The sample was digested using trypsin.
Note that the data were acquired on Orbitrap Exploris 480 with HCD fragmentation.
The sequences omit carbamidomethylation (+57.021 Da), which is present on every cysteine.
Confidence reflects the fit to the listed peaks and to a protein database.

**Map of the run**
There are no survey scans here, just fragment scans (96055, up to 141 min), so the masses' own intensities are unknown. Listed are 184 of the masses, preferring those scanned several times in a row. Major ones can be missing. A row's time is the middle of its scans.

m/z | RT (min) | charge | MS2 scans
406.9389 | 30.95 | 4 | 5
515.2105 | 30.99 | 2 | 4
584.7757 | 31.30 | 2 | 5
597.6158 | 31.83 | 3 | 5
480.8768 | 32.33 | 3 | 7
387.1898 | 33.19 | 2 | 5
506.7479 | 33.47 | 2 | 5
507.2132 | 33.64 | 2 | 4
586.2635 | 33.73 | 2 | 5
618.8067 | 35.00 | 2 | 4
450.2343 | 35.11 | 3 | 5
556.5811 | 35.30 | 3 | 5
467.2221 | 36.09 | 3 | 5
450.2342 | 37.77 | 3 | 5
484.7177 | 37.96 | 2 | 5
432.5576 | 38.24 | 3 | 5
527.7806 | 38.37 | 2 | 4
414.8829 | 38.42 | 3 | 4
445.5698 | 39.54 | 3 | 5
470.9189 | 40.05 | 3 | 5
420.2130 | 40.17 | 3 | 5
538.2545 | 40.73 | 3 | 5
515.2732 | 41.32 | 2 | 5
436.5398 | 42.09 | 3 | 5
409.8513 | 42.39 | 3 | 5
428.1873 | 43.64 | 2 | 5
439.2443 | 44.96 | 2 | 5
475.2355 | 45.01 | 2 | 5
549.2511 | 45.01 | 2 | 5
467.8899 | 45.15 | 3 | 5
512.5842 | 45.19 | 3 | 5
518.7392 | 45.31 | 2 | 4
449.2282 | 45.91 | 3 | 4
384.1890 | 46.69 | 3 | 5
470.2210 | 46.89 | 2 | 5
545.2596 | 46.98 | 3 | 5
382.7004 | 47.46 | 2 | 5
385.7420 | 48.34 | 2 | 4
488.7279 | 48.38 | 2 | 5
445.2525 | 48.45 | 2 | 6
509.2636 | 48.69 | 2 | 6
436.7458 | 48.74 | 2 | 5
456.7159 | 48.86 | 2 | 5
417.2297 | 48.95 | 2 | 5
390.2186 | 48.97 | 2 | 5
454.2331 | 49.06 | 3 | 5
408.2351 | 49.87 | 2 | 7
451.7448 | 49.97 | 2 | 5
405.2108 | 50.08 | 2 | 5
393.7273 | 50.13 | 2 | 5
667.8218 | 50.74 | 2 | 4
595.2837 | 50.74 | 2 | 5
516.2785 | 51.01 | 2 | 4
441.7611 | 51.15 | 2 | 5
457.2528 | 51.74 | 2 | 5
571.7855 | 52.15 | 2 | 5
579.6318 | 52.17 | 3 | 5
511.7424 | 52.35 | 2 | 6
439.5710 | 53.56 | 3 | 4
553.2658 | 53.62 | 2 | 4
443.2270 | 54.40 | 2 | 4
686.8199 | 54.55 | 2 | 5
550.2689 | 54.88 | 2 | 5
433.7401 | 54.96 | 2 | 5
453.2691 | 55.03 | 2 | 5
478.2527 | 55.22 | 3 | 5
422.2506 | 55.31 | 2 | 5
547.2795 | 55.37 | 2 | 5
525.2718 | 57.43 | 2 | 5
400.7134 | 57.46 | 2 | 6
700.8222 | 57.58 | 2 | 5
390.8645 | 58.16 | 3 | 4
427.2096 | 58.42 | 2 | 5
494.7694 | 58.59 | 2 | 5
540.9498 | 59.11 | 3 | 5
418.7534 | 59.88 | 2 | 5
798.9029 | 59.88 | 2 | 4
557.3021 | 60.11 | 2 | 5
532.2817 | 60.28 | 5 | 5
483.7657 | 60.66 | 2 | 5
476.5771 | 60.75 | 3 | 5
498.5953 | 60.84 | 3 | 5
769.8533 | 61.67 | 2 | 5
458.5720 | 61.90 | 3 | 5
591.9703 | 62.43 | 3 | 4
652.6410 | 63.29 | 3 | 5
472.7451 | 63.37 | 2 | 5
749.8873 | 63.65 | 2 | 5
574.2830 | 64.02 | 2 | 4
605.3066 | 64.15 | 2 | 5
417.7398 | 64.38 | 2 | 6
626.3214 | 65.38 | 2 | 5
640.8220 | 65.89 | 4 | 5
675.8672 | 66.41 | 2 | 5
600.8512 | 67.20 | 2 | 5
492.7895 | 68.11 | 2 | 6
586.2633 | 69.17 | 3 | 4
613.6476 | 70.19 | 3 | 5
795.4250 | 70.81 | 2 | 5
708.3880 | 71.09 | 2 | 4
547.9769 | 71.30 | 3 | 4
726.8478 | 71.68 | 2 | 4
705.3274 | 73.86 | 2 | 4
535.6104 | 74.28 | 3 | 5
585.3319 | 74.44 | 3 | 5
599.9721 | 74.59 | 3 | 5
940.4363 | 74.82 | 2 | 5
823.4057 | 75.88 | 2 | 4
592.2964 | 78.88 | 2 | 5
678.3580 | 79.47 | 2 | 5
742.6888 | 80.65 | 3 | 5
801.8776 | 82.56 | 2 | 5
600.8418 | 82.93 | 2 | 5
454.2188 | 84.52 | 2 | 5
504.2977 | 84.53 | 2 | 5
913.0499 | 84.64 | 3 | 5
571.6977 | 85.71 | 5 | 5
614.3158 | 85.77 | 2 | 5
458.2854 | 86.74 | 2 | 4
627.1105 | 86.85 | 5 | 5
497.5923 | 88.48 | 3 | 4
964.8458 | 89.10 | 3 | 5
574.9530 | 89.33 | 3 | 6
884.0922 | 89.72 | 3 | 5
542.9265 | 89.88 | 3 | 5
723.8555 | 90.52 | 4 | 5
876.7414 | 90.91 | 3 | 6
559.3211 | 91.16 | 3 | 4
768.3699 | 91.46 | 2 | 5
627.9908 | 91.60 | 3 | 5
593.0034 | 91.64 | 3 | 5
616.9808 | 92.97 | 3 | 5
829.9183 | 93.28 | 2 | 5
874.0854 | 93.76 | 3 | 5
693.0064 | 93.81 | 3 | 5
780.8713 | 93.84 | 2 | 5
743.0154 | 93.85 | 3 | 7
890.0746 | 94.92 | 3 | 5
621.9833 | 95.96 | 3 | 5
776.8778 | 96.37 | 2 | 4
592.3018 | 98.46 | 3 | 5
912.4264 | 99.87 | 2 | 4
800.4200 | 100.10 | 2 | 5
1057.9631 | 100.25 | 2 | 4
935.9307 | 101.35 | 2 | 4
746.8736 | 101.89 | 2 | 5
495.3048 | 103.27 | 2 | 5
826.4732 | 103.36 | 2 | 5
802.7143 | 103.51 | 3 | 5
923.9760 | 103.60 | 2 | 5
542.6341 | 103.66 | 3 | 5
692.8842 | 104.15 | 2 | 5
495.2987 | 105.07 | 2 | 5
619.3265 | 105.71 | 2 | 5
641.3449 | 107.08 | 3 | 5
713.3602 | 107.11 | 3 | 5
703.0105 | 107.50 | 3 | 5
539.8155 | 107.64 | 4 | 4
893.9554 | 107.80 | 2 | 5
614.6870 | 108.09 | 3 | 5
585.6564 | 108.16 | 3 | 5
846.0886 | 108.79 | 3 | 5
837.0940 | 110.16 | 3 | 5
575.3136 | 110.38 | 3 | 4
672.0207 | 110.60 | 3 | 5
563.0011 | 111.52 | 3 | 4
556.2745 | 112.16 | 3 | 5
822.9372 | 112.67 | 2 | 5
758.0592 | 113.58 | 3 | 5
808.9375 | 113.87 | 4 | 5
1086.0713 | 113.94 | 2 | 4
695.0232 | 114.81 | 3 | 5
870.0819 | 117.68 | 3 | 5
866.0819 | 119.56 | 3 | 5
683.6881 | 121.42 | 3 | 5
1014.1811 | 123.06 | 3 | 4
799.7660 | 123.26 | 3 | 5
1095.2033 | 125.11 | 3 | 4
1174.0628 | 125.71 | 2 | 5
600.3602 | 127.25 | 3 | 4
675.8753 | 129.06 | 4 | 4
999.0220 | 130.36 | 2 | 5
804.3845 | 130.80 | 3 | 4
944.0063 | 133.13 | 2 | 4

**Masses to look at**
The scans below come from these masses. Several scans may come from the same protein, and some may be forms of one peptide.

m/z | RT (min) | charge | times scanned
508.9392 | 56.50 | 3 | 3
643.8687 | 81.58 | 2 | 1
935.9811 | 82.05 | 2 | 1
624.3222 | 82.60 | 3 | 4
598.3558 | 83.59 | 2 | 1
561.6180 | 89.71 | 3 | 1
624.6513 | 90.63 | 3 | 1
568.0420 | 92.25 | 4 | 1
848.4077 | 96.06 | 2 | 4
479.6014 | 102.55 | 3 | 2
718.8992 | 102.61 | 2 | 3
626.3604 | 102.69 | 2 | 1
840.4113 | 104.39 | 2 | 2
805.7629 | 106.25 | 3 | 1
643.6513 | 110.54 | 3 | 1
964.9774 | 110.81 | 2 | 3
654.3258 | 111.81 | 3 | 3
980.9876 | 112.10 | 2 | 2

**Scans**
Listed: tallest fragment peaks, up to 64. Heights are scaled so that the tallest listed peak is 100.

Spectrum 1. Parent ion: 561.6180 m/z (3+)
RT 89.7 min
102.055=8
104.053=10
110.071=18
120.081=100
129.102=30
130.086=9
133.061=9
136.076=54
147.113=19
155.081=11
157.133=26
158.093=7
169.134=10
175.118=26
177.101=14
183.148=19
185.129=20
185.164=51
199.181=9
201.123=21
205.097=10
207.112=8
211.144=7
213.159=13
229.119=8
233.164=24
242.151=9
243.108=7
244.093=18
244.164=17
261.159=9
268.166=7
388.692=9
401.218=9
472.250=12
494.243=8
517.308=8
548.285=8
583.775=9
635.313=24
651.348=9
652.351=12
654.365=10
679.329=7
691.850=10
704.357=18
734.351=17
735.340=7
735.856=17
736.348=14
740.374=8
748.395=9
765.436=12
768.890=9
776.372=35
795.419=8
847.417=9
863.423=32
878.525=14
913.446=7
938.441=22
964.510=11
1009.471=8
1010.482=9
Peak identities:
147.113: y1+
964.510: y8+
735.856: y12++
213.159: b2+
768.890: b13++
129.102: y1-H2O+
130.086: y1-NH3+
776.372: y13-H2O++
185.164: a2+
102.055: imm(E)
104.053: imm(M)
120.081: imm(F)
Interpretation: LVMDM[Oxidation]IEKNEFGLK - long shot, 30%; or LVM[Oxidation]DMIEKNEFGLK - long shot, 30%; or anything else - toss-up, 40%
The peaks do not settle the modification site.
From: Solute-binding component of ABC transporter (qatX1, Q1MDF6, Rhizobium johnstonii), if the peptide is right

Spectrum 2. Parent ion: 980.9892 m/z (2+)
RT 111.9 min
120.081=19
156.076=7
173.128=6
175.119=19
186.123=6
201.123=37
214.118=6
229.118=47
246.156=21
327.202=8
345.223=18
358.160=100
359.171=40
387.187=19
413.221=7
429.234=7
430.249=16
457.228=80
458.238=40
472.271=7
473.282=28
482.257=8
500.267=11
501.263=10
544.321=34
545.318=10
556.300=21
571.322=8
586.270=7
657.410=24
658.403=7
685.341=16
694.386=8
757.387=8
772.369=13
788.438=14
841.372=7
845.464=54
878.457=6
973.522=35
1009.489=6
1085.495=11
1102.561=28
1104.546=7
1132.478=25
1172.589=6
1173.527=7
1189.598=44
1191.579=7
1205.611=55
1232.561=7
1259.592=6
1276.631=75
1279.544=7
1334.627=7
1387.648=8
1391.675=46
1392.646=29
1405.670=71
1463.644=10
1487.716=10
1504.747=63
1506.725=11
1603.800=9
Peak identities:
175.119: y1+
246.156: y2+
345.223: y3+
473.282: y4+
544.321: y5+
657.410: y6+
788.438: y7+
845.464: y8+
973.522: y9+
1102.561: y10+
1189.598: y11+
1276.631: y12+
1405.670: y13+
1504.747: y14+
1603.800: y15+
229.118: b2+
358.160: b3+
457.228: b4+
556.300: b5+
685.341: b6+
772.369: b7+
1173.527: b11+
1259.592: y12-NH3+
1387.648: y13-H2O+
1487.716: y14-NH3+
201.123: a2+
429.234: a4+
Interpretation: DLEVVESSEQGMLAQVAR - near certain, 99%
From: Solute-binding component of ABC transporter (qatX1, Q1MDF6, Rhizobium johnstonii)

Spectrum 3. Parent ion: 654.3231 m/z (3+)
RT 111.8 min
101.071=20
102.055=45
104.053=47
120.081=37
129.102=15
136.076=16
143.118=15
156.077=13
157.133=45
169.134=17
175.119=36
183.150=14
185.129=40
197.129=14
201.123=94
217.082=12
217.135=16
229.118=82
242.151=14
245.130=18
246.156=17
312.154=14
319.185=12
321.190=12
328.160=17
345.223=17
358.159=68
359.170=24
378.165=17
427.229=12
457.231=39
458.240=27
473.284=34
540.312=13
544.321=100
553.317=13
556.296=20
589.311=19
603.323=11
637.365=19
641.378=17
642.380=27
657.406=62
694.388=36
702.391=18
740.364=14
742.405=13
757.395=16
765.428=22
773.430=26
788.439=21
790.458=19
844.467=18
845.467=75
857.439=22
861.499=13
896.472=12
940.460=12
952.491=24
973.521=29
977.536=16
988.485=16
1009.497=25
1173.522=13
Same neutral mass as scan 2, in a different charge state and at about the same time. Recurring here: that scan's y2+, y3+, y4+, y5+, y6+, y7+, y8+ and y9+.
Peak identities:
175.119: y1+
246.156: y2+
345.223: y3+
473.284: y4+
544.321: y5+
657.406: y6+
788.439: y7+
845.467: y8+
973.521: y9+
229.118: b2+
358.159: b3+
457.231: b4+
556.296: b5+
1173.522: b11+
201.123: a2+
157.133: internal LA-CO
185.129: internal LA
217.082: internal ES
217.135: internal ML-CO
245.130: internal ML
101.071: imm(Q)
102.055: imm(E)
104.053: imm(M)
Interpretation: DLEVVESSEQGMLAQVAR - near certain, 99%
From: Solute-binding component of ABC transporter (qatX1, Q1MDF6, Rhizobium johnstonii)
Likely also present: KALAETAGDMEAAIDWLR/3 at m/z 654.33, with y4+ 589.311, y5+ 702.391, b8+ 742.405, y6+ 773.430, y7+ 844.467, b9+ 857.439

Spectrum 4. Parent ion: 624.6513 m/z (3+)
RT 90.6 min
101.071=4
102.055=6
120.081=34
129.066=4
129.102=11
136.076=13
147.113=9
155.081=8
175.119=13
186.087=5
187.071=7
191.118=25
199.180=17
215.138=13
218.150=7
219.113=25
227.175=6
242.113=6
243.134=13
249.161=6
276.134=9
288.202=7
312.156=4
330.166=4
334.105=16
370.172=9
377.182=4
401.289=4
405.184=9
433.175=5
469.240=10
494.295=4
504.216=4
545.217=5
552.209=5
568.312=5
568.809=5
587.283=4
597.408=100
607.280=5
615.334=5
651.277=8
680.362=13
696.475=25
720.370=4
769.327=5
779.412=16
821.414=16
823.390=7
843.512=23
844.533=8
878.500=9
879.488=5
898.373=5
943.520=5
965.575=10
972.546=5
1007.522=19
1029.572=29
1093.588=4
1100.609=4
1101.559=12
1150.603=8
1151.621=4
Peak identities:
147.113: y1+
1101.559: y10+
823.390: y15++
227.175: b2+
129.102: y1-H2O+
607.280: y11-NH3++
199.180: a2+
102.055: imm(E)
Interpretation: ILDDGKEPEAAASEWLK - toss-up, 60%; or anything else - toss-up, 40%
From: Solute-binding component of ABC transporter (qatX1, Q1MDF6, Rhizobium johnstonii) (or a close relative), if the peptide is right
Likely also present: FAGEM[Oxidation]VPVIIR/2 at m/z 624.34, with y1+ 175.119, b2+ 219.113, b3+ 276.134, y2+ 288.202, y3+ 401.289, b5+ 552.209, y5+ 597.408, b6+ 651.277, y6+ 696.475, y7+ 843.512, y9+ 1029.572, y10+ 1100.609

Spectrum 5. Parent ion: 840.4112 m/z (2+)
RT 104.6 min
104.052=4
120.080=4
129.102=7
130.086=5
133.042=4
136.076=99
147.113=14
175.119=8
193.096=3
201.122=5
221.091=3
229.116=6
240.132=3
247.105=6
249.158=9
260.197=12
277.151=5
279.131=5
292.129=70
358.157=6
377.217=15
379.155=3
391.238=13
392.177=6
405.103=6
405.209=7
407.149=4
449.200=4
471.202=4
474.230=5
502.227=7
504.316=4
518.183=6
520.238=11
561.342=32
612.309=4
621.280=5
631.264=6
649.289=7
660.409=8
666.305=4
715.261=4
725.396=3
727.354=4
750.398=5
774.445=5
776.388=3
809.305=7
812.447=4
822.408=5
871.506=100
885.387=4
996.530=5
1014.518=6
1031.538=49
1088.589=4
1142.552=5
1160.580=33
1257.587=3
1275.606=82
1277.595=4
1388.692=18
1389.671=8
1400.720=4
Peak identities:
147.113: y1+
260.197: y2+
391.238: y3+
504.316: y4+
561.342: y5+
660.409: y6+
774.445: y7+
871.506: y8+
1031.538: y9+
1160.580: y10+
1275.606: y11+
1388.692: y12+
776.388: y13++
292.129: b3+
405.209: b4+
520.238: b5+
649.289: b6+
809.305: b7+
129.102: y1-H2O+
130.086: y1-NH3+
1014.518: y9-NH3+
1257.587: y11-H2O+
502.227: b5-H2O+
631.264: b6-H2O+
377.217: a4+
193.096: internal GY-CO
201.122: internal LD-CO
221.091: internal GY
229.116: internal LD
449.200: internal GYLD
471.202: internal CPNV
104.052: imm(M)
133.042: imm(C(cam))
136.076: imm(Y)
Interpretation: AGYLDECPNVGLMLK - near certain, 99%
From: Solute-binding component of ABC transporter (qatX1, Q1MDF6, Rhizobium johnstonii)

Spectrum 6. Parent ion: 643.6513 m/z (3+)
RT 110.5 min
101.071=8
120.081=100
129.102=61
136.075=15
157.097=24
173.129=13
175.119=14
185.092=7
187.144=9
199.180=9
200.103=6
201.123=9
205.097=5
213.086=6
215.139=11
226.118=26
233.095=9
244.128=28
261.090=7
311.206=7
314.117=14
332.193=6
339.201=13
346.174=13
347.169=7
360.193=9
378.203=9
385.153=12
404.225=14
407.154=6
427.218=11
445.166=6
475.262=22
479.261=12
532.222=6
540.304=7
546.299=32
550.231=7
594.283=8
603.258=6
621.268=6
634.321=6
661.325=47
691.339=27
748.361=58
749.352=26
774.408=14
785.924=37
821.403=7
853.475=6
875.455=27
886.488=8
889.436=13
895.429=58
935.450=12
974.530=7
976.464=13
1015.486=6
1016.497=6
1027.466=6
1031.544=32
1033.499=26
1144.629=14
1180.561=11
Peak identities:
332.193: y4+
479.261: y5+
594.283: y6+
691.339: y7+
346.174: y7++
748.361: y8+
895.429: y9+
215.139: b2+
378.203: b3+
821.403: b8+
935.450: b9+
129.102: y1-H2O+
201.123: y2-NH3+
360.193: b3-H2O+
1016.497: b10-H2O+
187.144: a2+
120.081: imm(F)
136.075: imm(Y)
Interpretation: LTYLTGGDNVFGPDFGGAK - near certain, 99%
From: Solute-binding component of ABC transporter (qatX1, Q1MDF6, Rhizobium johnstonii)
Likely also present: EMAAFAQFGSDLDAATQR/3 at m/z 643.63, with y1+ 175.119, b2+ 261.090, y3+ 404.225, y4+ 475.262, y5+ 546.299, b5+ 550.231, b6+ 621.268, y6+ 661.325, y7+ 774.408, y8+ 889.436, y9+ 976.464, y11+ 1180.561

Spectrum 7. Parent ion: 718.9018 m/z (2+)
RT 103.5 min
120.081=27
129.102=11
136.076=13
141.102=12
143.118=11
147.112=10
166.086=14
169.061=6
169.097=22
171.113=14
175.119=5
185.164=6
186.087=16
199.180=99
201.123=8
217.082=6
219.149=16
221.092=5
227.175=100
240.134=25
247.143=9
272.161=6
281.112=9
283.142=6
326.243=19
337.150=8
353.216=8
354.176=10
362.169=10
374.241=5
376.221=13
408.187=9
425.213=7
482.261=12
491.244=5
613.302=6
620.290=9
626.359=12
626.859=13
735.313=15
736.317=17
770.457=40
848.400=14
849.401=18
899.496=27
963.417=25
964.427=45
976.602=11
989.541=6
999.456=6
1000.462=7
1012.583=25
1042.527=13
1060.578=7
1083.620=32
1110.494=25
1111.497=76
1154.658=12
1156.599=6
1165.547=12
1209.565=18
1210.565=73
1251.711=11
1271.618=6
Peak identities:
147.112: y1+
374.241: y4+
770.457: y7+
899.496: y8+
1012.583: y9+
1083.620: y10+
1154.658: y11+
1251.711: y12+
626.359: y12++
186.087: b2+
283.142: b3+
354.176: b4+
425.213: b5+
129.102: y1-H2O+
169.061: b2-NH3+
337.150: b4-NH3+
408.187: b5-NH3+
240.134: internal PAA
353.216: internal PAAL
482.261: internal PAALE
626.859: y12++ 13C
Interpretation: ANPAALEPWLAGVK - toss-up, 50%; or ANPAAIEPWLAGVK - toss-up, 50%
The I/L forms fit the peaks equally well.
From: Solute-binding component of ABC transporter (qatX1, Q1MDF6, Rhizobium johnstonii)
Likely also present: LIVFDIDEDTGAK/2 at m/z 718.37, with b2+ 227.175, b3+ 326.243, y4+ 376.221, y5+ 491.244, y6+ 620.290, y7+ 735.313, y8+ 848.400, y10+ 1110.494, y11+ 1209.565

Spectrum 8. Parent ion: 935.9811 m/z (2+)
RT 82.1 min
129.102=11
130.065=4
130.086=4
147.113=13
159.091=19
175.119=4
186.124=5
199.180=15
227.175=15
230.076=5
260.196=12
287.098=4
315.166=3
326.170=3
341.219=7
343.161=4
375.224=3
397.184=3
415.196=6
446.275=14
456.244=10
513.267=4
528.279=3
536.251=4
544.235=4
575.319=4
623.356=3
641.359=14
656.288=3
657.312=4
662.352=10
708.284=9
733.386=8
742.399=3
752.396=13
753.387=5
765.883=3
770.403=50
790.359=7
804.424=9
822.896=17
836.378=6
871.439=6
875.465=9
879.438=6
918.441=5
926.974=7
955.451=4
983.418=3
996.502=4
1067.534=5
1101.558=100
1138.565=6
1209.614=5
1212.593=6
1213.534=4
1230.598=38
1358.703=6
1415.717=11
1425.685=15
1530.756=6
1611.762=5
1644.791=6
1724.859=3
Peak identities:
147.113: y1+
260.196: y2+
446.275: y3+
575.319: y4+
662.352: y5+
733.386: y6+
804.424: y7+
875.465: y8+
1101.558: y10+
1230.598: y11+
1358.703: y12+
1415.717: y13+
1530.756: y14+
765.883: y14++
1644.791: y15+
822.896: y15++
879.438: y16++
227.175: b2+
341.219: b3+
456.244: b4+
513.267: b5+
641.359: b6+
770.403: b7+
996.502: b9+
1067.534: b10+
1138.565: b11+
1209.614: b12+
1425.685: b14+
1611.762: b15+
1724.859: b16+
129.102: y1-H2O+
130.086: y1-NH3+
1212.593: y11-H2O+
623.356: b6-H2O+
752.396: b7-H2O+
753.387: b7-NH3+
199.180: a2+
926.974: parent-H2O++
186.124: internal GK
230.076: internal ND
287.098: internal NDG
315.166: internal GKE
343.161: internal LND
415.196: internal NDGK
159.091: imm(W)
Interpretation: ILNDGKEPEAAASEWLK - near certain, 99%
From: Solute-binding component of ABC transporter (qatX1, Q1MDF6, Rhizobium johnstonii)

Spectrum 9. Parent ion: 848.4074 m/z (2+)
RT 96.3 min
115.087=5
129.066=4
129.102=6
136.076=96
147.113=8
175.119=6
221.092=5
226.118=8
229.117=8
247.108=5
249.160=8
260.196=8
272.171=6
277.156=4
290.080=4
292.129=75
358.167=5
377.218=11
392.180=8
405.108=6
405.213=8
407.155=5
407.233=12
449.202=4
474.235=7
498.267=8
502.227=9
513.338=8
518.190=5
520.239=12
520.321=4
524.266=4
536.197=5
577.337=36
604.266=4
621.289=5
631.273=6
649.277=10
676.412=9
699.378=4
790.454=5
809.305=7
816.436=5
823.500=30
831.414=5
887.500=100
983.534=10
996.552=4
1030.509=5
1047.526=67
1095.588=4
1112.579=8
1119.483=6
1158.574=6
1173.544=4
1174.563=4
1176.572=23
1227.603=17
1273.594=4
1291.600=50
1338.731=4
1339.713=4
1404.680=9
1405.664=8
Relative to scan 5, the neutral mass is about 15.99 Da heavier. Recurring here: that scan's b3+, b4+, b5+, b6+, b7+, y1+ and y2+. Shifted by that mass: that scan's y3+ to 407.233, y4+ to 520.321, y5+ to 577.337, y6+ to 676.412, y7+ to 790.454.
Peak identities:
147.113: y1+
260.196: y2+
407.233: y3+
520.321: y4+
577.337: y5+
676.412: y6+
790.454: y7+
887.500: y8+
1047.526: y9+
524.266: y9++
1176.572: y10+
1291.600: y11+
1404.680: y12+
129.066: b2+
292.129: b3+
405.213: b4+
520.239: b5+
649.277: b6+
809.305: b7+
1119.483: b10+
129.102: y1-H2O+
513.338: y5-CH4SO+
823.500: y8-CH4SO+
983.534: y9-CH4SO+
1030.509: y9-NH3+
1112.579: y10-CH4SO+
1158.574: y10-H2O+
1227.603: y11-CH4SO+
1273.594: y11-H2O+
502.227: b5-H2O+
631.273: b6-H2O+
377.218: a4+
621.289: a6+
221.092: internal GY
229.117: internal LD
249.160: internal YL-CO
277.156: internal YL
290.080: internal EC
392.180: internal YLD
405.108: internal DEC
449.202: internal GYLD
518.190: internal LDEC
136.076: imm(Y)
Interpretation: AGYLDECPNVGLM[Oxidation]LK - near certain, 99%
From: Solute-binding component of ABC transporter (qatX1, Q1MDF6, Rhizobium johnstonii)

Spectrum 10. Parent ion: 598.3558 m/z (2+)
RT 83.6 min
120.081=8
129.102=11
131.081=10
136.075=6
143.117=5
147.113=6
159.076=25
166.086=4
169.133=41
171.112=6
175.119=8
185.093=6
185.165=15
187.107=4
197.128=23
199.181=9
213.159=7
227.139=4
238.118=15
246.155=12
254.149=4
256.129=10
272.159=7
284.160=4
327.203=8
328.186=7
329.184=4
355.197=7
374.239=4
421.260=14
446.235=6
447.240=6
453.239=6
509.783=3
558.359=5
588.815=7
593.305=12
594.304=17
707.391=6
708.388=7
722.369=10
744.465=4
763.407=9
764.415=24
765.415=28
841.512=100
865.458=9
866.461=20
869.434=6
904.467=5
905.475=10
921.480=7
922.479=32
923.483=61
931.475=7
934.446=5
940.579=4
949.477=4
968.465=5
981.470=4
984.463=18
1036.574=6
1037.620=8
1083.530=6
Peak identities:
147.113: y1+
374.239: y4+
558.359: y6+
744.465: y8+
841.512: y9+
421.260: y9++
940.579: y10+
159.076: b2+
256.129: b3+
355.197: b4+
129.102: y1-H2O+
238.118: b3-H2O+
131.081: a2+
327.203: a4+
284.160: internal SPV
Interpretation: ASPVPSVAIGGLK - near certain, 99%
From: Thiamine-phosphate synthase (thiE, Q1M5U4, Rhizobium johnstonii)
Likely also present: TGLGTGLFAEAR/2 at m/z 596.82, with y1+ 175.119, y2+ 246.155, b3+ 272.159, b4+ 329.184, y4+ 446.235, y5+ 593.305, y7+ 763.407, y9+ 921.480

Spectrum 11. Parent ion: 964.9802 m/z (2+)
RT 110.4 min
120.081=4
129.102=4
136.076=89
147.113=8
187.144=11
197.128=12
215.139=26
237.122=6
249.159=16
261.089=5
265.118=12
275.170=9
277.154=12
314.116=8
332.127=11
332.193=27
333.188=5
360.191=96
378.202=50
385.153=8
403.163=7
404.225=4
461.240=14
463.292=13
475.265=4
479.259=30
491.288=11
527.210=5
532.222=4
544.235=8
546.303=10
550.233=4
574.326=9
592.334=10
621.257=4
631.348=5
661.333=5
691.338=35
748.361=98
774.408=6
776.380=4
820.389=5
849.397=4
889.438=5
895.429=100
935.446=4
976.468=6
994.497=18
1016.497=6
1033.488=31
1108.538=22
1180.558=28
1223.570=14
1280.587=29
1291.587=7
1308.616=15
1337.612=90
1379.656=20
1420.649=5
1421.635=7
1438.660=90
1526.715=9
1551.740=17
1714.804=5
The same neutral mass as scan 6, in a different charge state and at about the same time. The peaks in common include scan 6's b2+, b3+, b9+, y4+, y5+, y7+, y8+ and y9+.
Peak identities:
147.113: y1+
275.170: y3+
332.193: y4+
479.259: y5+
691.338: y7+
748.361: y8+
895.429: y9+
994.497: y10+
1108.538: y11+
1223.570: y12+
1280.587: y13+
1337.612: y14+
1438.660: y15+
1551.740: y16+
776.380: y16++
1714.804: y17+
215.139: b2+
378.202: b3+
491.288: b4+
592.334: b5+
935.446: b9+
129.102: y1-H2O+
1420.649: y15-H2O+
1421.635: y15-NH3+
849.397: y17-NH3++
197.128: b2-H2O+
360.191: b3-H2O+
574.326: b5-H2O+
631.348: b6-H2O+
1016.497: b10-H2O+
187.144: a2+
463.292: a4+
237.122: internal TY-CO
249.159: internal YL-CO
265.118: internal TY
277.154: internal YL
120.081: imm(F)
136.076: imm(Y)
Interpretation: LTYLTGGDNVFGPDFGGAK - very likely, 90%
From: Solute-binding component of ABC transporter (qatX1, Q1MDF6, Rhizobium johnstonii)
Likely also present: EMAAFAQFGSDLDAATQR/2 at m/z 964.94, with b2+ 261.089, b3+ 332.127, b4+ 403.163, y3+ 404.225, y4+ 475.265, y5+ 546.303, b5+ 550.233, y7+ 774.408, y8+ 889.438, y9+ 976.468, y10+ 1033.488, y11+ 1180.558, y12+ 1308.616, y13+ 1379.656, y14+ 1526.715

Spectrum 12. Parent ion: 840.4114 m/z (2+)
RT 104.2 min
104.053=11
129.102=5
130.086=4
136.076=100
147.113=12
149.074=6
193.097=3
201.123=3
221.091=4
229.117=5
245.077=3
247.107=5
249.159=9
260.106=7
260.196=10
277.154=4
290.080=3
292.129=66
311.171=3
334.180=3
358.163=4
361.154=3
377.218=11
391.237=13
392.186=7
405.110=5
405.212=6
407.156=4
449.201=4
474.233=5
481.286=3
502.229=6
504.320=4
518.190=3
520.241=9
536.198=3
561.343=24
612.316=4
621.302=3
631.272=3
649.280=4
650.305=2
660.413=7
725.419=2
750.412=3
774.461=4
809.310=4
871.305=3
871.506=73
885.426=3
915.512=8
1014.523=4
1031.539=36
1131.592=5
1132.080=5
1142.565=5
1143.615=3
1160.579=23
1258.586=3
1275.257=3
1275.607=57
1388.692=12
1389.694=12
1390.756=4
Same precursor as scan 5 and at about the same time. Recurring here: that scan's y5+, y6+, y7+, y8+, y9+, y10+, y11+ and y12+.
Peak identities:
147.113: y1+
260.196: y2+
391.237: y3+
504.320: y4+
561.343: y5+
660.413: y6+
774.461: y7+
871.506: y8+
1031.539: y9+
1160.579: y10+
1275.607: y11+
1388.692: y12+
292.129: b3+
405.212: b4+
520.241: b5+
649.280: b6+
809.310: b7+
129.102: y1-H2O+
130.086: y1-NH3+
1142.565: y10-H2O+
1258.586: y11-NH3+
502.229: b5-H2O+
631.272: b6-H2O+
377.218: a4+
193.097: internal GY-CO
201.123: internal LD-CO
221.091: internal GY
229.117: internal LD
245.077: internal DE
249.159: internal YL-CO
277.154: internal YL
290.080: internal EC
311.171: internal PNV
358.163: internal LDE
405.110: internal DEC
449.201: internal GYLD
518.190: internal LDEC
612.316: internal PNVGLM
104.053: imm(M)
136.076: imm(Y)
1389.694: y12+ 13C
Interpretation: AGYLDECPNVGLMLK - near certain, 99%
From: Solute-binding component of ABC transporter (qatX1, Q1MDF6, Rhizobium johnstonii)

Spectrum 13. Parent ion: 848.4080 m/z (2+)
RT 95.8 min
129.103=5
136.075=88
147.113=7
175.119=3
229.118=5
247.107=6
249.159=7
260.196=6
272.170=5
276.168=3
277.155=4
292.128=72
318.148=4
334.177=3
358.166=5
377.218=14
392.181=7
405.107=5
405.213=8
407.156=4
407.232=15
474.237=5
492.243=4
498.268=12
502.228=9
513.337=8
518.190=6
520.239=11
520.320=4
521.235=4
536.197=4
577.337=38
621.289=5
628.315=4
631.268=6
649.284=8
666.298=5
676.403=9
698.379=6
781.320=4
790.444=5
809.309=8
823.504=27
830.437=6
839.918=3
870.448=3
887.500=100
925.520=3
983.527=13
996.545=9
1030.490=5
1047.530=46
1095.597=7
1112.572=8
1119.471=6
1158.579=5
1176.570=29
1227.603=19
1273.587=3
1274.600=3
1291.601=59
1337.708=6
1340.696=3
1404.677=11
The same precursor as scan 9 and at about the same time. The peaks in common include that scan's y5+, y6+, y7+, y8+, y9+, y10+, y11+ and y12+.
Peak identities:
147.113: y1+
260.196: y2+
407.232: y3+
520.320: y4+
577.337: y5+
676.403: y6+
790.444: y7+
887.500: y8+
1047.530: y9+
1176.570: y10+
1291.601: y11+
1404.677: y12+
292.128: b3+
405.213: b4+
520.239: b5+
649.284: b6+
809.309: b7+
1119.471: b10+
129.103: y1-H2O+
513.337: y5-CH4SO+
823.504: y8-CH4SO+
983.527: y9-CH4SO+
1112.572: y10-CH4SO+
1227.603: y11-CH4SO+
1273.587: y11-H2O+
502.228: b5-H2O+
631.268: b6-H2O+
377.218: a4+
492.243: a5+
621.289: a6+
781.320: a7+
229.118: internal LD
249.159: internal YL-CO
277.155: internal YL
318.148: internal GLM[Oxidation]
334.177: internal GYL
392.181: internal YLD
405.107: internal DEC
518.190: internal LDEC
628.315: internal PNVGLM[Oxidation]
136.075: imm(Y)
1274.600: y11-H2O+ 13C
Interpretation: AGYLDECPNVGLM[Oxidation]LK - near certain, 99%
From: Solute-binding component of ABC transporter (qatX1, Q1MDF6, Rhizobium johnstonii)

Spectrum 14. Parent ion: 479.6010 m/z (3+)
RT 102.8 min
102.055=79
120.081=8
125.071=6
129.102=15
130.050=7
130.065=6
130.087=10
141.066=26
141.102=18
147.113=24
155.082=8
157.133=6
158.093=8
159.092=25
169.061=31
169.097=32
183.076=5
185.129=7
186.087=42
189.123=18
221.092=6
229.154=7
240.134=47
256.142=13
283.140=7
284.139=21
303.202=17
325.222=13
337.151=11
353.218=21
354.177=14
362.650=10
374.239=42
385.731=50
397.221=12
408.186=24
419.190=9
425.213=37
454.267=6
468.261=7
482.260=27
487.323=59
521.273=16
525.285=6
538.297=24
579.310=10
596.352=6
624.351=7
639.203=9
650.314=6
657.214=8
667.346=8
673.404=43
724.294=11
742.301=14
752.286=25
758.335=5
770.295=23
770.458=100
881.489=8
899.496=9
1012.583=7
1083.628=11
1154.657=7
Peak identities:
147.113: y1+
303.202: y3+
374.239: y4+
487.323: y5+
673.404: y6+
770.458: y7+
385.731: y7++
899.496: y8+
1012.583: y9+
1083.628: y10+
1154.657: y11+
186.087: b2+
283.140: b3+
354.177: b4+
425.213: b5+
538.297: b6+
667.346: b7+
129.102: y1-H2O+
130.087: y1-NH3+
229.154: y2-NH3+
881.489: y8-H2O+
169.061: b2-NH3+
337.151: b4-NH3+
408.186: b5-NH3+
521.273: b6-NH3+
650.314: b7-NH3+
158.093: a2+
397.221: a5+
141.102: internal PA-CO
157.133: internal AL-CO
169.097: internal PA
185.129: internal AL
240.134: internal PAA
256.142: internal PW-CO
284.139: internal PW
353.218: internal PAAL
468.261: internal PWLA
482.260: internal PAALE
525.285: internal PWLAG
579.310: internal PAALEP
624.351: internal PWLAGV
102.055: imm(E)
159.092: imm(W)
Interpretation: ANPAALEPWLAGVK - toss-up, 50%; or ANPAAIEPWLAGVK - toss-up, 50%
The I/L forms fit the peaks equally well.
From: Solute-binding component of ABC transporter (qatX1, Q1MDF6, Rhizobium johnstonii)

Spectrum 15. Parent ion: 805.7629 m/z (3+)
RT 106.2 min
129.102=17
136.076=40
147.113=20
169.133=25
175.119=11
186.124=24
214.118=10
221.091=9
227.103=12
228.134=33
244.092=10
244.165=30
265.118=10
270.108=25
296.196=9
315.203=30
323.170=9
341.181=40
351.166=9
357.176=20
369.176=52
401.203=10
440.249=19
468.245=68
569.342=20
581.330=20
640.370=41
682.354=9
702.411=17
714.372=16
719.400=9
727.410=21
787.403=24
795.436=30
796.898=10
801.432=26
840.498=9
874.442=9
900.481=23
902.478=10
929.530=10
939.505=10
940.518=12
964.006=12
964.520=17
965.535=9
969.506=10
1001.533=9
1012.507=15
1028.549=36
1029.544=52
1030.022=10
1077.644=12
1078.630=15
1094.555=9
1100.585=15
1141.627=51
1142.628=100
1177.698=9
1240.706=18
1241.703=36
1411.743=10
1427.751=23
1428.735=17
Peak identities: nothing assigned
Interpretation: no peptide assigned
Several fragments fit a peptide of similar m/z: DGPVVIQLM[Oxidation]PEVAPK/2 at m/z 804.94, with y1+ 147.113, y2+ 244.165, b3+ 270.108, y3+ 315.203, b4+ 369.176, b5+ 468.245, b6+ 581.330, y6+ 640.370, y7+ 787.403, y8+ 900.481, b9+ 969.506, y9+ 1028.549, y10+ 1141.627

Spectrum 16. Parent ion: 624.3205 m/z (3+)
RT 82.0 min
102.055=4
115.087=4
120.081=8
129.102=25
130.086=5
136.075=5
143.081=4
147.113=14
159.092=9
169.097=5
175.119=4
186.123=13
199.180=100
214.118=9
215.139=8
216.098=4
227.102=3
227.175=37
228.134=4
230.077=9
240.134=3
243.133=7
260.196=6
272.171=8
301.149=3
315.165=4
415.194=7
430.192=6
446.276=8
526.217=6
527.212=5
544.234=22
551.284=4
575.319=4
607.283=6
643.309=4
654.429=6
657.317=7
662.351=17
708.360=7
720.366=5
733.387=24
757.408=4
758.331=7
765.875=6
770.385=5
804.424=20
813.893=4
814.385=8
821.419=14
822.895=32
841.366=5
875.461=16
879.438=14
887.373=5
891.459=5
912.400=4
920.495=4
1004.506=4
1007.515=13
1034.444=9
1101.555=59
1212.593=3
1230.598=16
Same neutral mass as scan 8, in a different charge state and at about the same time. The peaks in common include scan 8's y6+, y7+, y8+, y10+, y11+, y14++, y15++ and y16++.
Peak identities:
147.113: y1+
260.196: y2+
446.276: y3+
575.319: y4+
662.351: y5+
733.387: y6+
804.424: y7+
875.461: y8+
1004.506: y9+
1101.555: y10+
551.284: y10++
1230.598: y11+
708.360: y13++
765.875: y14++
822.895: y15++
879.438: y16++
227.175: b2+
129.102: y1-H2O+
130.086: y1-NH3+
1212.593: y11-H2O+
813.893: y15-H2O++
814.385: y15-NH3++
199.180: a2+
115.087: internal AA-CO
143.081: internal AA
186.123: internal GK
214.118: internal AAA
227.102: internal EP
228.134: internal LN
230.077: internal ND
301.149: internal DGK
315.165: internal GKE
415.194: internal NDGK
430.192: internal DGKE
102.055: imm(E)
159.092: imm(W)
Interpretation: ILNDGKEPEAAASEWLK - near certain, 99%
From: Solute-binding component of ABC transporter (qatX1, Q1MDF6, Rhizobium johnstonii)

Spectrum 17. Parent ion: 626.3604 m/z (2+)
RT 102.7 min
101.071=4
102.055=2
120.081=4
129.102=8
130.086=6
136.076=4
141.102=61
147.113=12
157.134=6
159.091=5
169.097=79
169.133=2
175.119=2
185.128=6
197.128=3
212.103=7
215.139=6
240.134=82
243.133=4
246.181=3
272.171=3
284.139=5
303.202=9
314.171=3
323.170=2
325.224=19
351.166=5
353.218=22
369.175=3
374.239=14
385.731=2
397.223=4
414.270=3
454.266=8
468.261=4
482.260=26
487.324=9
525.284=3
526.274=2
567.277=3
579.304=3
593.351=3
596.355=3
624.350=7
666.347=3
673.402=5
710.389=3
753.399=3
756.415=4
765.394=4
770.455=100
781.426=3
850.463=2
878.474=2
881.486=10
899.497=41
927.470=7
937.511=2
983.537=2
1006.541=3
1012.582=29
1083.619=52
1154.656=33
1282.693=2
Peak identities:
147.113: y1+
246.181: y2+
303.202: y3+
374.239: y4+
487.324: y5+
673.402: y6+
770.455: y7+
385.731: y7++
899.497: y8+
1012.582: y9+
1083.619: y10+
1154.656: y11+
169.097: b2+
240.134: b3+
353.218: b4+
482.260: b5+
765.394: b7+
878.474: b8+
1006.541: b10+
129.102: y1-H2O+
130.086: y1-NH3+
881.486: y8-H2O+
141.102: a2+
325.224: a4+
454.266: a5+
157.134: internal AL-CO
185.128: internal AL
215.139: internal LE-CO
243.133: internal LE
284.139: internal PW
314.171: internal ALE
397.223: internal PWL
468.261: internal PWLA
525.284: internal PWLAG
624.350: internal PWLAGV
102.055: imm(E)
159.091: imm(W)
Interpretation: PAALEPWLAGVK - likely, 65%; or PAAIEPWLAGVK - long shot, 30%
The I/L forms fit the peaks equally well.
From: Solute-binding component of ABC transporter (qatX1, Q1MDF6, Rhizobium johnstonii)

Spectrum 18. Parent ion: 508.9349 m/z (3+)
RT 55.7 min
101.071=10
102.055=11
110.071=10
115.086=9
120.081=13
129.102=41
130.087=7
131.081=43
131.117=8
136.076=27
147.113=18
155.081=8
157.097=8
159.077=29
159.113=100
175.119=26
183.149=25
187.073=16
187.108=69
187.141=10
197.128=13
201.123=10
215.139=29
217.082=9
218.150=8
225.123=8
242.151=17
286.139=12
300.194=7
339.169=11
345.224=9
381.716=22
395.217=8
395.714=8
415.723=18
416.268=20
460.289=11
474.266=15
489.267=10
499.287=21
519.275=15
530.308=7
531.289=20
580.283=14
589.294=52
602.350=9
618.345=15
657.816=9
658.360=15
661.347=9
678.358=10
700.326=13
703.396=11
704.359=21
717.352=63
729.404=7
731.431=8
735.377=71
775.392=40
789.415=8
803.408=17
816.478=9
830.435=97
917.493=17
Peak identities:
175.119: y1+
416.268: y4+
531.289: y5+
678.358: y6+
735.377: y7+
187.073: b2+
580.283: b5+
339.169: b6++
395.714: b7++
415.723: y8-H2O++
661.347: y12-NH3++
159.077: a2+
242.151: internal GLA
286.139: internal DGL
101.071: imm(Q)
110.071: imm(H)
120.081: imm(F)
Interpretation: ADHKQPIGFDGLAR - near certain, 99%
From: Thiamine-phosphate synthase (thiE, Q1M5U4, Rhizobium johnstonii)
Likely also present: QALTLAAEAK/2 at m/z 508.29, with y1+ 147.113, y2+ 218.150, y5+ 489.267, y6+ 602.350, y7+ 703.396, y8+ 816.478

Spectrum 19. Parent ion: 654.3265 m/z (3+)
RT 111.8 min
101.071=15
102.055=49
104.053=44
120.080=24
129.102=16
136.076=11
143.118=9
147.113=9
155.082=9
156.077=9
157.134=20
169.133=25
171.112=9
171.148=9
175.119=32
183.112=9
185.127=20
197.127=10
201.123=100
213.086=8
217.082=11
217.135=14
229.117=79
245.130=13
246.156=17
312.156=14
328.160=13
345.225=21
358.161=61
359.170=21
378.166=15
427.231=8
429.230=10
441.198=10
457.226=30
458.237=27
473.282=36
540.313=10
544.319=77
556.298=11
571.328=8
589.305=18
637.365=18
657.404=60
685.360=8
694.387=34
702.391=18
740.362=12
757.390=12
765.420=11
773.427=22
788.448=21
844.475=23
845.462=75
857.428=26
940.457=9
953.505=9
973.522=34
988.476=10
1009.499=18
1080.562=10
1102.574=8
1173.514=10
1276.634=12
The same neutral mass as scan 2, in a different charge state and at about the same time. The peaks in common include scan 2's y4+, y5+, y6+, y7+, y8+, y9+, y10+ and y12+.
Peak identities:
175.119: y1+
246.156: y2+
345.225: y3+
473.282: y4+
544.319: y5+
657.404: y6+
788.448: y7+
845.462: y8+
973.522: y9+
1102.574: y10+
1276.634: y12+
229.117: b2+
358.161: b3+
457.226: b4+
556.298: b5+
1173.514: b11+
201.123: a2+
143.118: internal VA-CO
157.134: internal LA-CO
171.112: internal VA
185.127: internal LA
217.082: internal ES
217.135: internal ML-CO
245.130: internal ML
101.071: imm(Q)
102.055: imm(E)
104.053: imm(M)
Interpretation: DLEVVESSEQGMLAQVAR - near certain, 99%
From: Solute-binding component of ABC transporter (qatX1, Q1MDF6, Rhizobium johnstonii)
Likely also present: KALAETAGDMEAAIDWLR/3 at m/z 654.33, with y4+ 589.305, y5+ 702.391, y6+ 773.427, b10+ 988.476

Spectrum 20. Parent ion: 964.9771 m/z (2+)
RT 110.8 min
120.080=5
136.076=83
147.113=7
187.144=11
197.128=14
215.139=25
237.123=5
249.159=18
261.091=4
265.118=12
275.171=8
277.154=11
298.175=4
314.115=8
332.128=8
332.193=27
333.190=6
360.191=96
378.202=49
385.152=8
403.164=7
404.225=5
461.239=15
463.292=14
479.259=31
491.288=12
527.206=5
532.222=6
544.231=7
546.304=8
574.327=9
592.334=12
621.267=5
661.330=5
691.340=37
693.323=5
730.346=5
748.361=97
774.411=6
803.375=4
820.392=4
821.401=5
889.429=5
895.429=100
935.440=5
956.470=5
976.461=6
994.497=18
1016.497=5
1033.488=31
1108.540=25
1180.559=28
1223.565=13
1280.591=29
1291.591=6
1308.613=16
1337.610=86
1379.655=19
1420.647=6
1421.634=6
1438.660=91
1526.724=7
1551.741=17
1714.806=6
Same precursor as scan 11 and at about the same time. Shared peaks include that scan's y10+, y11+, y12+, y13+, y14+, y15+, y16+ and y17+.
Peak identities:
147.113: y1+
275.171: y3+
332.193: y4+
479.259: y5+
691.340: y7+
748.361: y8+
895.429: y9+
994.497: y10+
1108.540: y11+
1223.565: y12+
1280.591: y13+
1337.610: y14+
1438.660: y15+
1551.741: y16+
1714.806: y17+
215.139: b2+
378.202: b3+
491.288: b4+
592.334: b5+
821.401: b8+
935.440: b9+
730.346: y8-H2O+
1420.647: y15-H2O+
1421.634: y15-NH3+
197.128: b2-H2O+
360.191: b3-H2O+
574.327: b5-H2O+
1016.497: b10-H2O+
187.144: a2+
463.292: a4+
237.123: internal TY-CO
249.159: internal YL-CO
265.118: internal TY
277.154: internal YL
120.080: imm(F)
136.076: imm(Y)
Interpretation: LTYLTGGDNVFGPDFGGAK - near certain, 99%
From: Solute-binding component of ABC transporter (qatX1, Q1MDF6, Rhizobium johnstonii)
Likely also present: EMAAFAQFGSDLDAATQR/2 at m/z 964.94, with b2+ 261.091, b3+ 332.128, b4+ 403.164, y3+ 404.225, b6+ 621.267, y6+ 661.330, y7+ 774.411, y9+ 976.461, y10+ 1033.488, y11+ 1180.559, y12+ 1308.613, y13+ 1379.655, y14+ 1526.724

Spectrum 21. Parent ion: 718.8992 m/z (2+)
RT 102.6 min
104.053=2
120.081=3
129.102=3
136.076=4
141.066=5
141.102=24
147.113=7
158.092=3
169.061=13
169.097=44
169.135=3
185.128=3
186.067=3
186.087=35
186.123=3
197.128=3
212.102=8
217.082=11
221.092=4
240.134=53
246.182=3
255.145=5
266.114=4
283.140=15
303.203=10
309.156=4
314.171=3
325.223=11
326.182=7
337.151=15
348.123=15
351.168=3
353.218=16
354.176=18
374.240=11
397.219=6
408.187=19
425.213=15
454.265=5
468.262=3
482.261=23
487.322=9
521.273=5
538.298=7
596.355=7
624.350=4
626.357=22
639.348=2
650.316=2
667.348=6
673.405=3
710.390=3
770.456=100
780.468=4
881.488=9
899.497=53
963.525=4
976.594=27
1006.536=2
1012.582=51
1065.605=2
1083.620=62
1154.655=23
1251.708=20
Peak identities:
147.113: y1+
246.182: y2+
303.203: y3+
374.240: y4+
487.322: y5+
673.405: y6+
770.456: y7+
899.497: y8+
1012.582: y9+
1083.620: y10+
1154.655: y11+
1251.708: y12+
626.357: y12++
186.087: b2+
283.140: b3+
354.176: b4+
425.213: b5+
538.298: b6+
129.102: y1-H2O+
881.488: y8-H2O+
1065.605: y10-H2O+
169.061: b2-NH3+
266.114: b3-NH3+
337.151: b4-NH3+
408.187: b5-NH3+
521.273: b6-NH3+
650.316: b7-NH3+
158.092: a2+
255.145: a3+
326.182: a4+
397.219: a5+
710.390: parent-NH3++
141.102: internal PA-CO
169.097: internal PA
185.128: internal AL
212.102: internal NP
240.134: internal PAA
314.171: internal ALE
353.218: internal PAAL
468.262: internal PWLA
482.261: internal PAALE
624.350: internal PWLAGV
Interpretation: ANPAALEPWLAGVK - toss-up, 50%; or ANPAAIEPWLAGVK - toss-up, 50%
The I/L forms fit the peaks equally well.
From: Solute-binding component of ABC transporter (qatX1, Q1MDF6, Rhizobium johnstonii)
Likely also present: SEMIPVIAPVAPGR/2 at m/z 718.90, with b2+ 217.082, b3+ 348.123, y6+ 596.355, y8+ 780.468, y10+ 976.594

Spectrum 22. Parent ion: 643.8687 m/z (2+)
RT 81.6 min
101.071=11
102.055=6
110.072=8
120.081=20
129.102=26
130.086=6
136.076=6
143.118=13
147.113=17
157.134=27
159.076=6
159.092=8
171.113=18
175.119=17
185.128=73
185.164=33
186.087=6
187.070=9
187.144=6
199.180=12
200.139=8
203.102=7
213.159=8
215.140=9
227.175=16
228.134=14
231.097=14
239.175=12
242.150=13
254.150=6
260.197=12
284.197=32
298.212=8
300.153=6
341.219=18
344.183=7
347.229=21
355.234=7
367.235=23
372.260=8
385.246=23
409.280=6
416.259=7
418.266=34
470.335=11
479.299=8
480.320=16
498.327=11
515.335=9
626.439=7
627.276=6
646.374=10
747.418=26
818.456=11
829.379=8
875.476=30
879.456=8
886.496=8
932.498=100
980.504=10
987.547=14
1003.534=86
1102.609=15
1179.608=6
Peak identities:
175.119: y1+
416.259: y3+
515.335: y4+
646.374: y5+
747.418: y6+
818.456: y7+
875.476: y8+
932.498: y9+
1003.534: y10+
1102.609: y11+
185.128: b2+
284.197: b3+
355.234: b4+
157.134: a2+
143.118: internal AV-CO
171.113: internal AV
186.087: internal AGG
200.139: internal VQ-CO
228.134: internal VQ
242.150: internal QL
101.071: imm(Q)
Interpretation: LAVAGGATMVQLR - near certain, 99%
From: Thiamine-phosphate synthase (thiE, Q1M5U4, Rhizobium johnstonii)
Likely also present: VIQDFM[Oxidation]AQTGDVEFGKK/3 at m/z 643.65, with y1+ 147.113, b2+ 213.159, b3+ 341.219, y4+ 479.299, y8+ 879.456, y9+ 980.504, y11+ 1179.608

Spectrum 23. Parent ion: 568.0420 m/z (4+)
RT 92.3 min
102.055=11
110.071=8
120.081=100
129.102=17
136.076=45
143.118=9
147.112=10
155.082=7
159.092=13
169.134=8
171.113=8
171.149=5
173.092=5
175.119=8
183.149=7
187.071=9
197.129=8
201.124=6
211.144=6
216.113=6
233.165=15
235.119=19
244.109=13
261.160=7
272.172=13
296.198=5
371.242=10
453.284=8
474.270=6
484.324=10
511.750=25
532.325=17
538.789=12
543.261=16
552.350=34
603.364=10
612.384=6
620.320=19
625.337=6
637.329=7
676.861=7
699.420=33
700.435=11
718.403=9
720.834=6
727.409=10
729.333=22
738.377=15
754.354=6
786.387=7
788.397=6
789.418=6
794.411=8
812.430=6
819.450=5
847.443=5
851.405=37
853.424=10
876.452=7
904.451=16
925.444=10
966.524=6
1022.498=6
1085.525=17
Peak identities:
147.112: y1+
754.354: y6+
851.405: y7+
1085.525: y9+
543.261: y9++
729.333: y12++
453.284: b5+
552.350: b6+
699.420: b7+
129.102: y1-H2O+
120.081: b3-H2O++
296.198: internal PVV
102.055: imm(E)
110.071: imm(H)
159.092: imm(W)
Interpretation: AGKPVVFLGWEPHPMNTNFK - very likely, 90%
From: Solute-binding component of ABC transporter (qatX1, Q1MDF6, Rhizobium johnstonii)

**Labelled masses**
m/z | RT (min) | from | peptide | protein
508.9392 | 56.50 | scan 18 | ADHKQPIGFDGLAR | thiE
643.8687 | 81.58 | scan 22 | LAVAGGATMVQLR | thiE
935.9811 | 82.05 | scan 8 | ILNDGKEPEAAASEWLK | qatX1
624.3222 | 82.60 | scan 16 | ILNDGKEPEAAASEWLK | qatX1
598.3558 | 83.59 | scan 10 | ASPVPSVAIGGLK | thiE
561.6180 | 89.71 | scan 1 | LVMDM[Oxidation]IEKNEFGLK (only a guess) | qatX1, if the peptide is right
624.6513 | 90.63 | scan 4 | ILDDGKEPEAAASEWLK (uncertain) | qatX1 (or a close relative), if the peptide is right
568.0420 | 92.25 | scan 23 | AGKPVVFLGWEPHPMNTNFK | qatX1
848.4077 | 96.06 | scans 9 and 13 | AGYLDECPNVGLM[Oxidation]LK | qatX1
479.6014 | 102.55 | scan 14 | ANPAALEPWLAGVK (I or L uncertain) | qatX1
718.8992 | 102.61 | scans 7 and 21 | ANPAALEPWLAGVK (I or L uncertain) | qatX1
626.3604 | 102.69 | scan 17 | PAALEPWLAGVK (I or L uncertain) | qatX1
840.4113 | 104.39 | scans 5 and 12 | AGYLDECPNVGLMLK | qatX1
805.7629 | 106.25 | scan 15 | unlabelled | -
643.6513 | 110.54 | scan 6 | LTYLTGGDNVFGPDFGGAK | qatX1
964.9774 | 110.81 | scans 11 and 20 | LTYLTGGDNVFGPDFGGAK | qatX1
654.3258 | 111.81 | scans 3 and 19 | DLEVVESSEQGMLAQVAR | qatX1
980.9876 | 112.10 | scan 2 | DLEVVESSEQGMLAQVAR | qatX1

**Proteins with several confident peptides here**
- Scans 2, 3, 5, 6, 7, 8, 9, 11, 12, 13, 14, 16, 17, 19, 20, 21 and 23: 7 peptides of Solute-binding component of ABC transporter (qatX1, Q1MDF6, Rhizobium johnstonii). These scans cover residues 174-191, 195-233, 240-254 and 270-300 of its 319 residues. Scans 1 and 4 may belong here too.
- Scans 10, 18 and 22: 3 peptides of Thiamine-phosphate synthase (thiE, Q1M5U4, Rhizobium johnstonii). These scans cover residues 28-40, 139-152 and 156-168 of its 211 residues.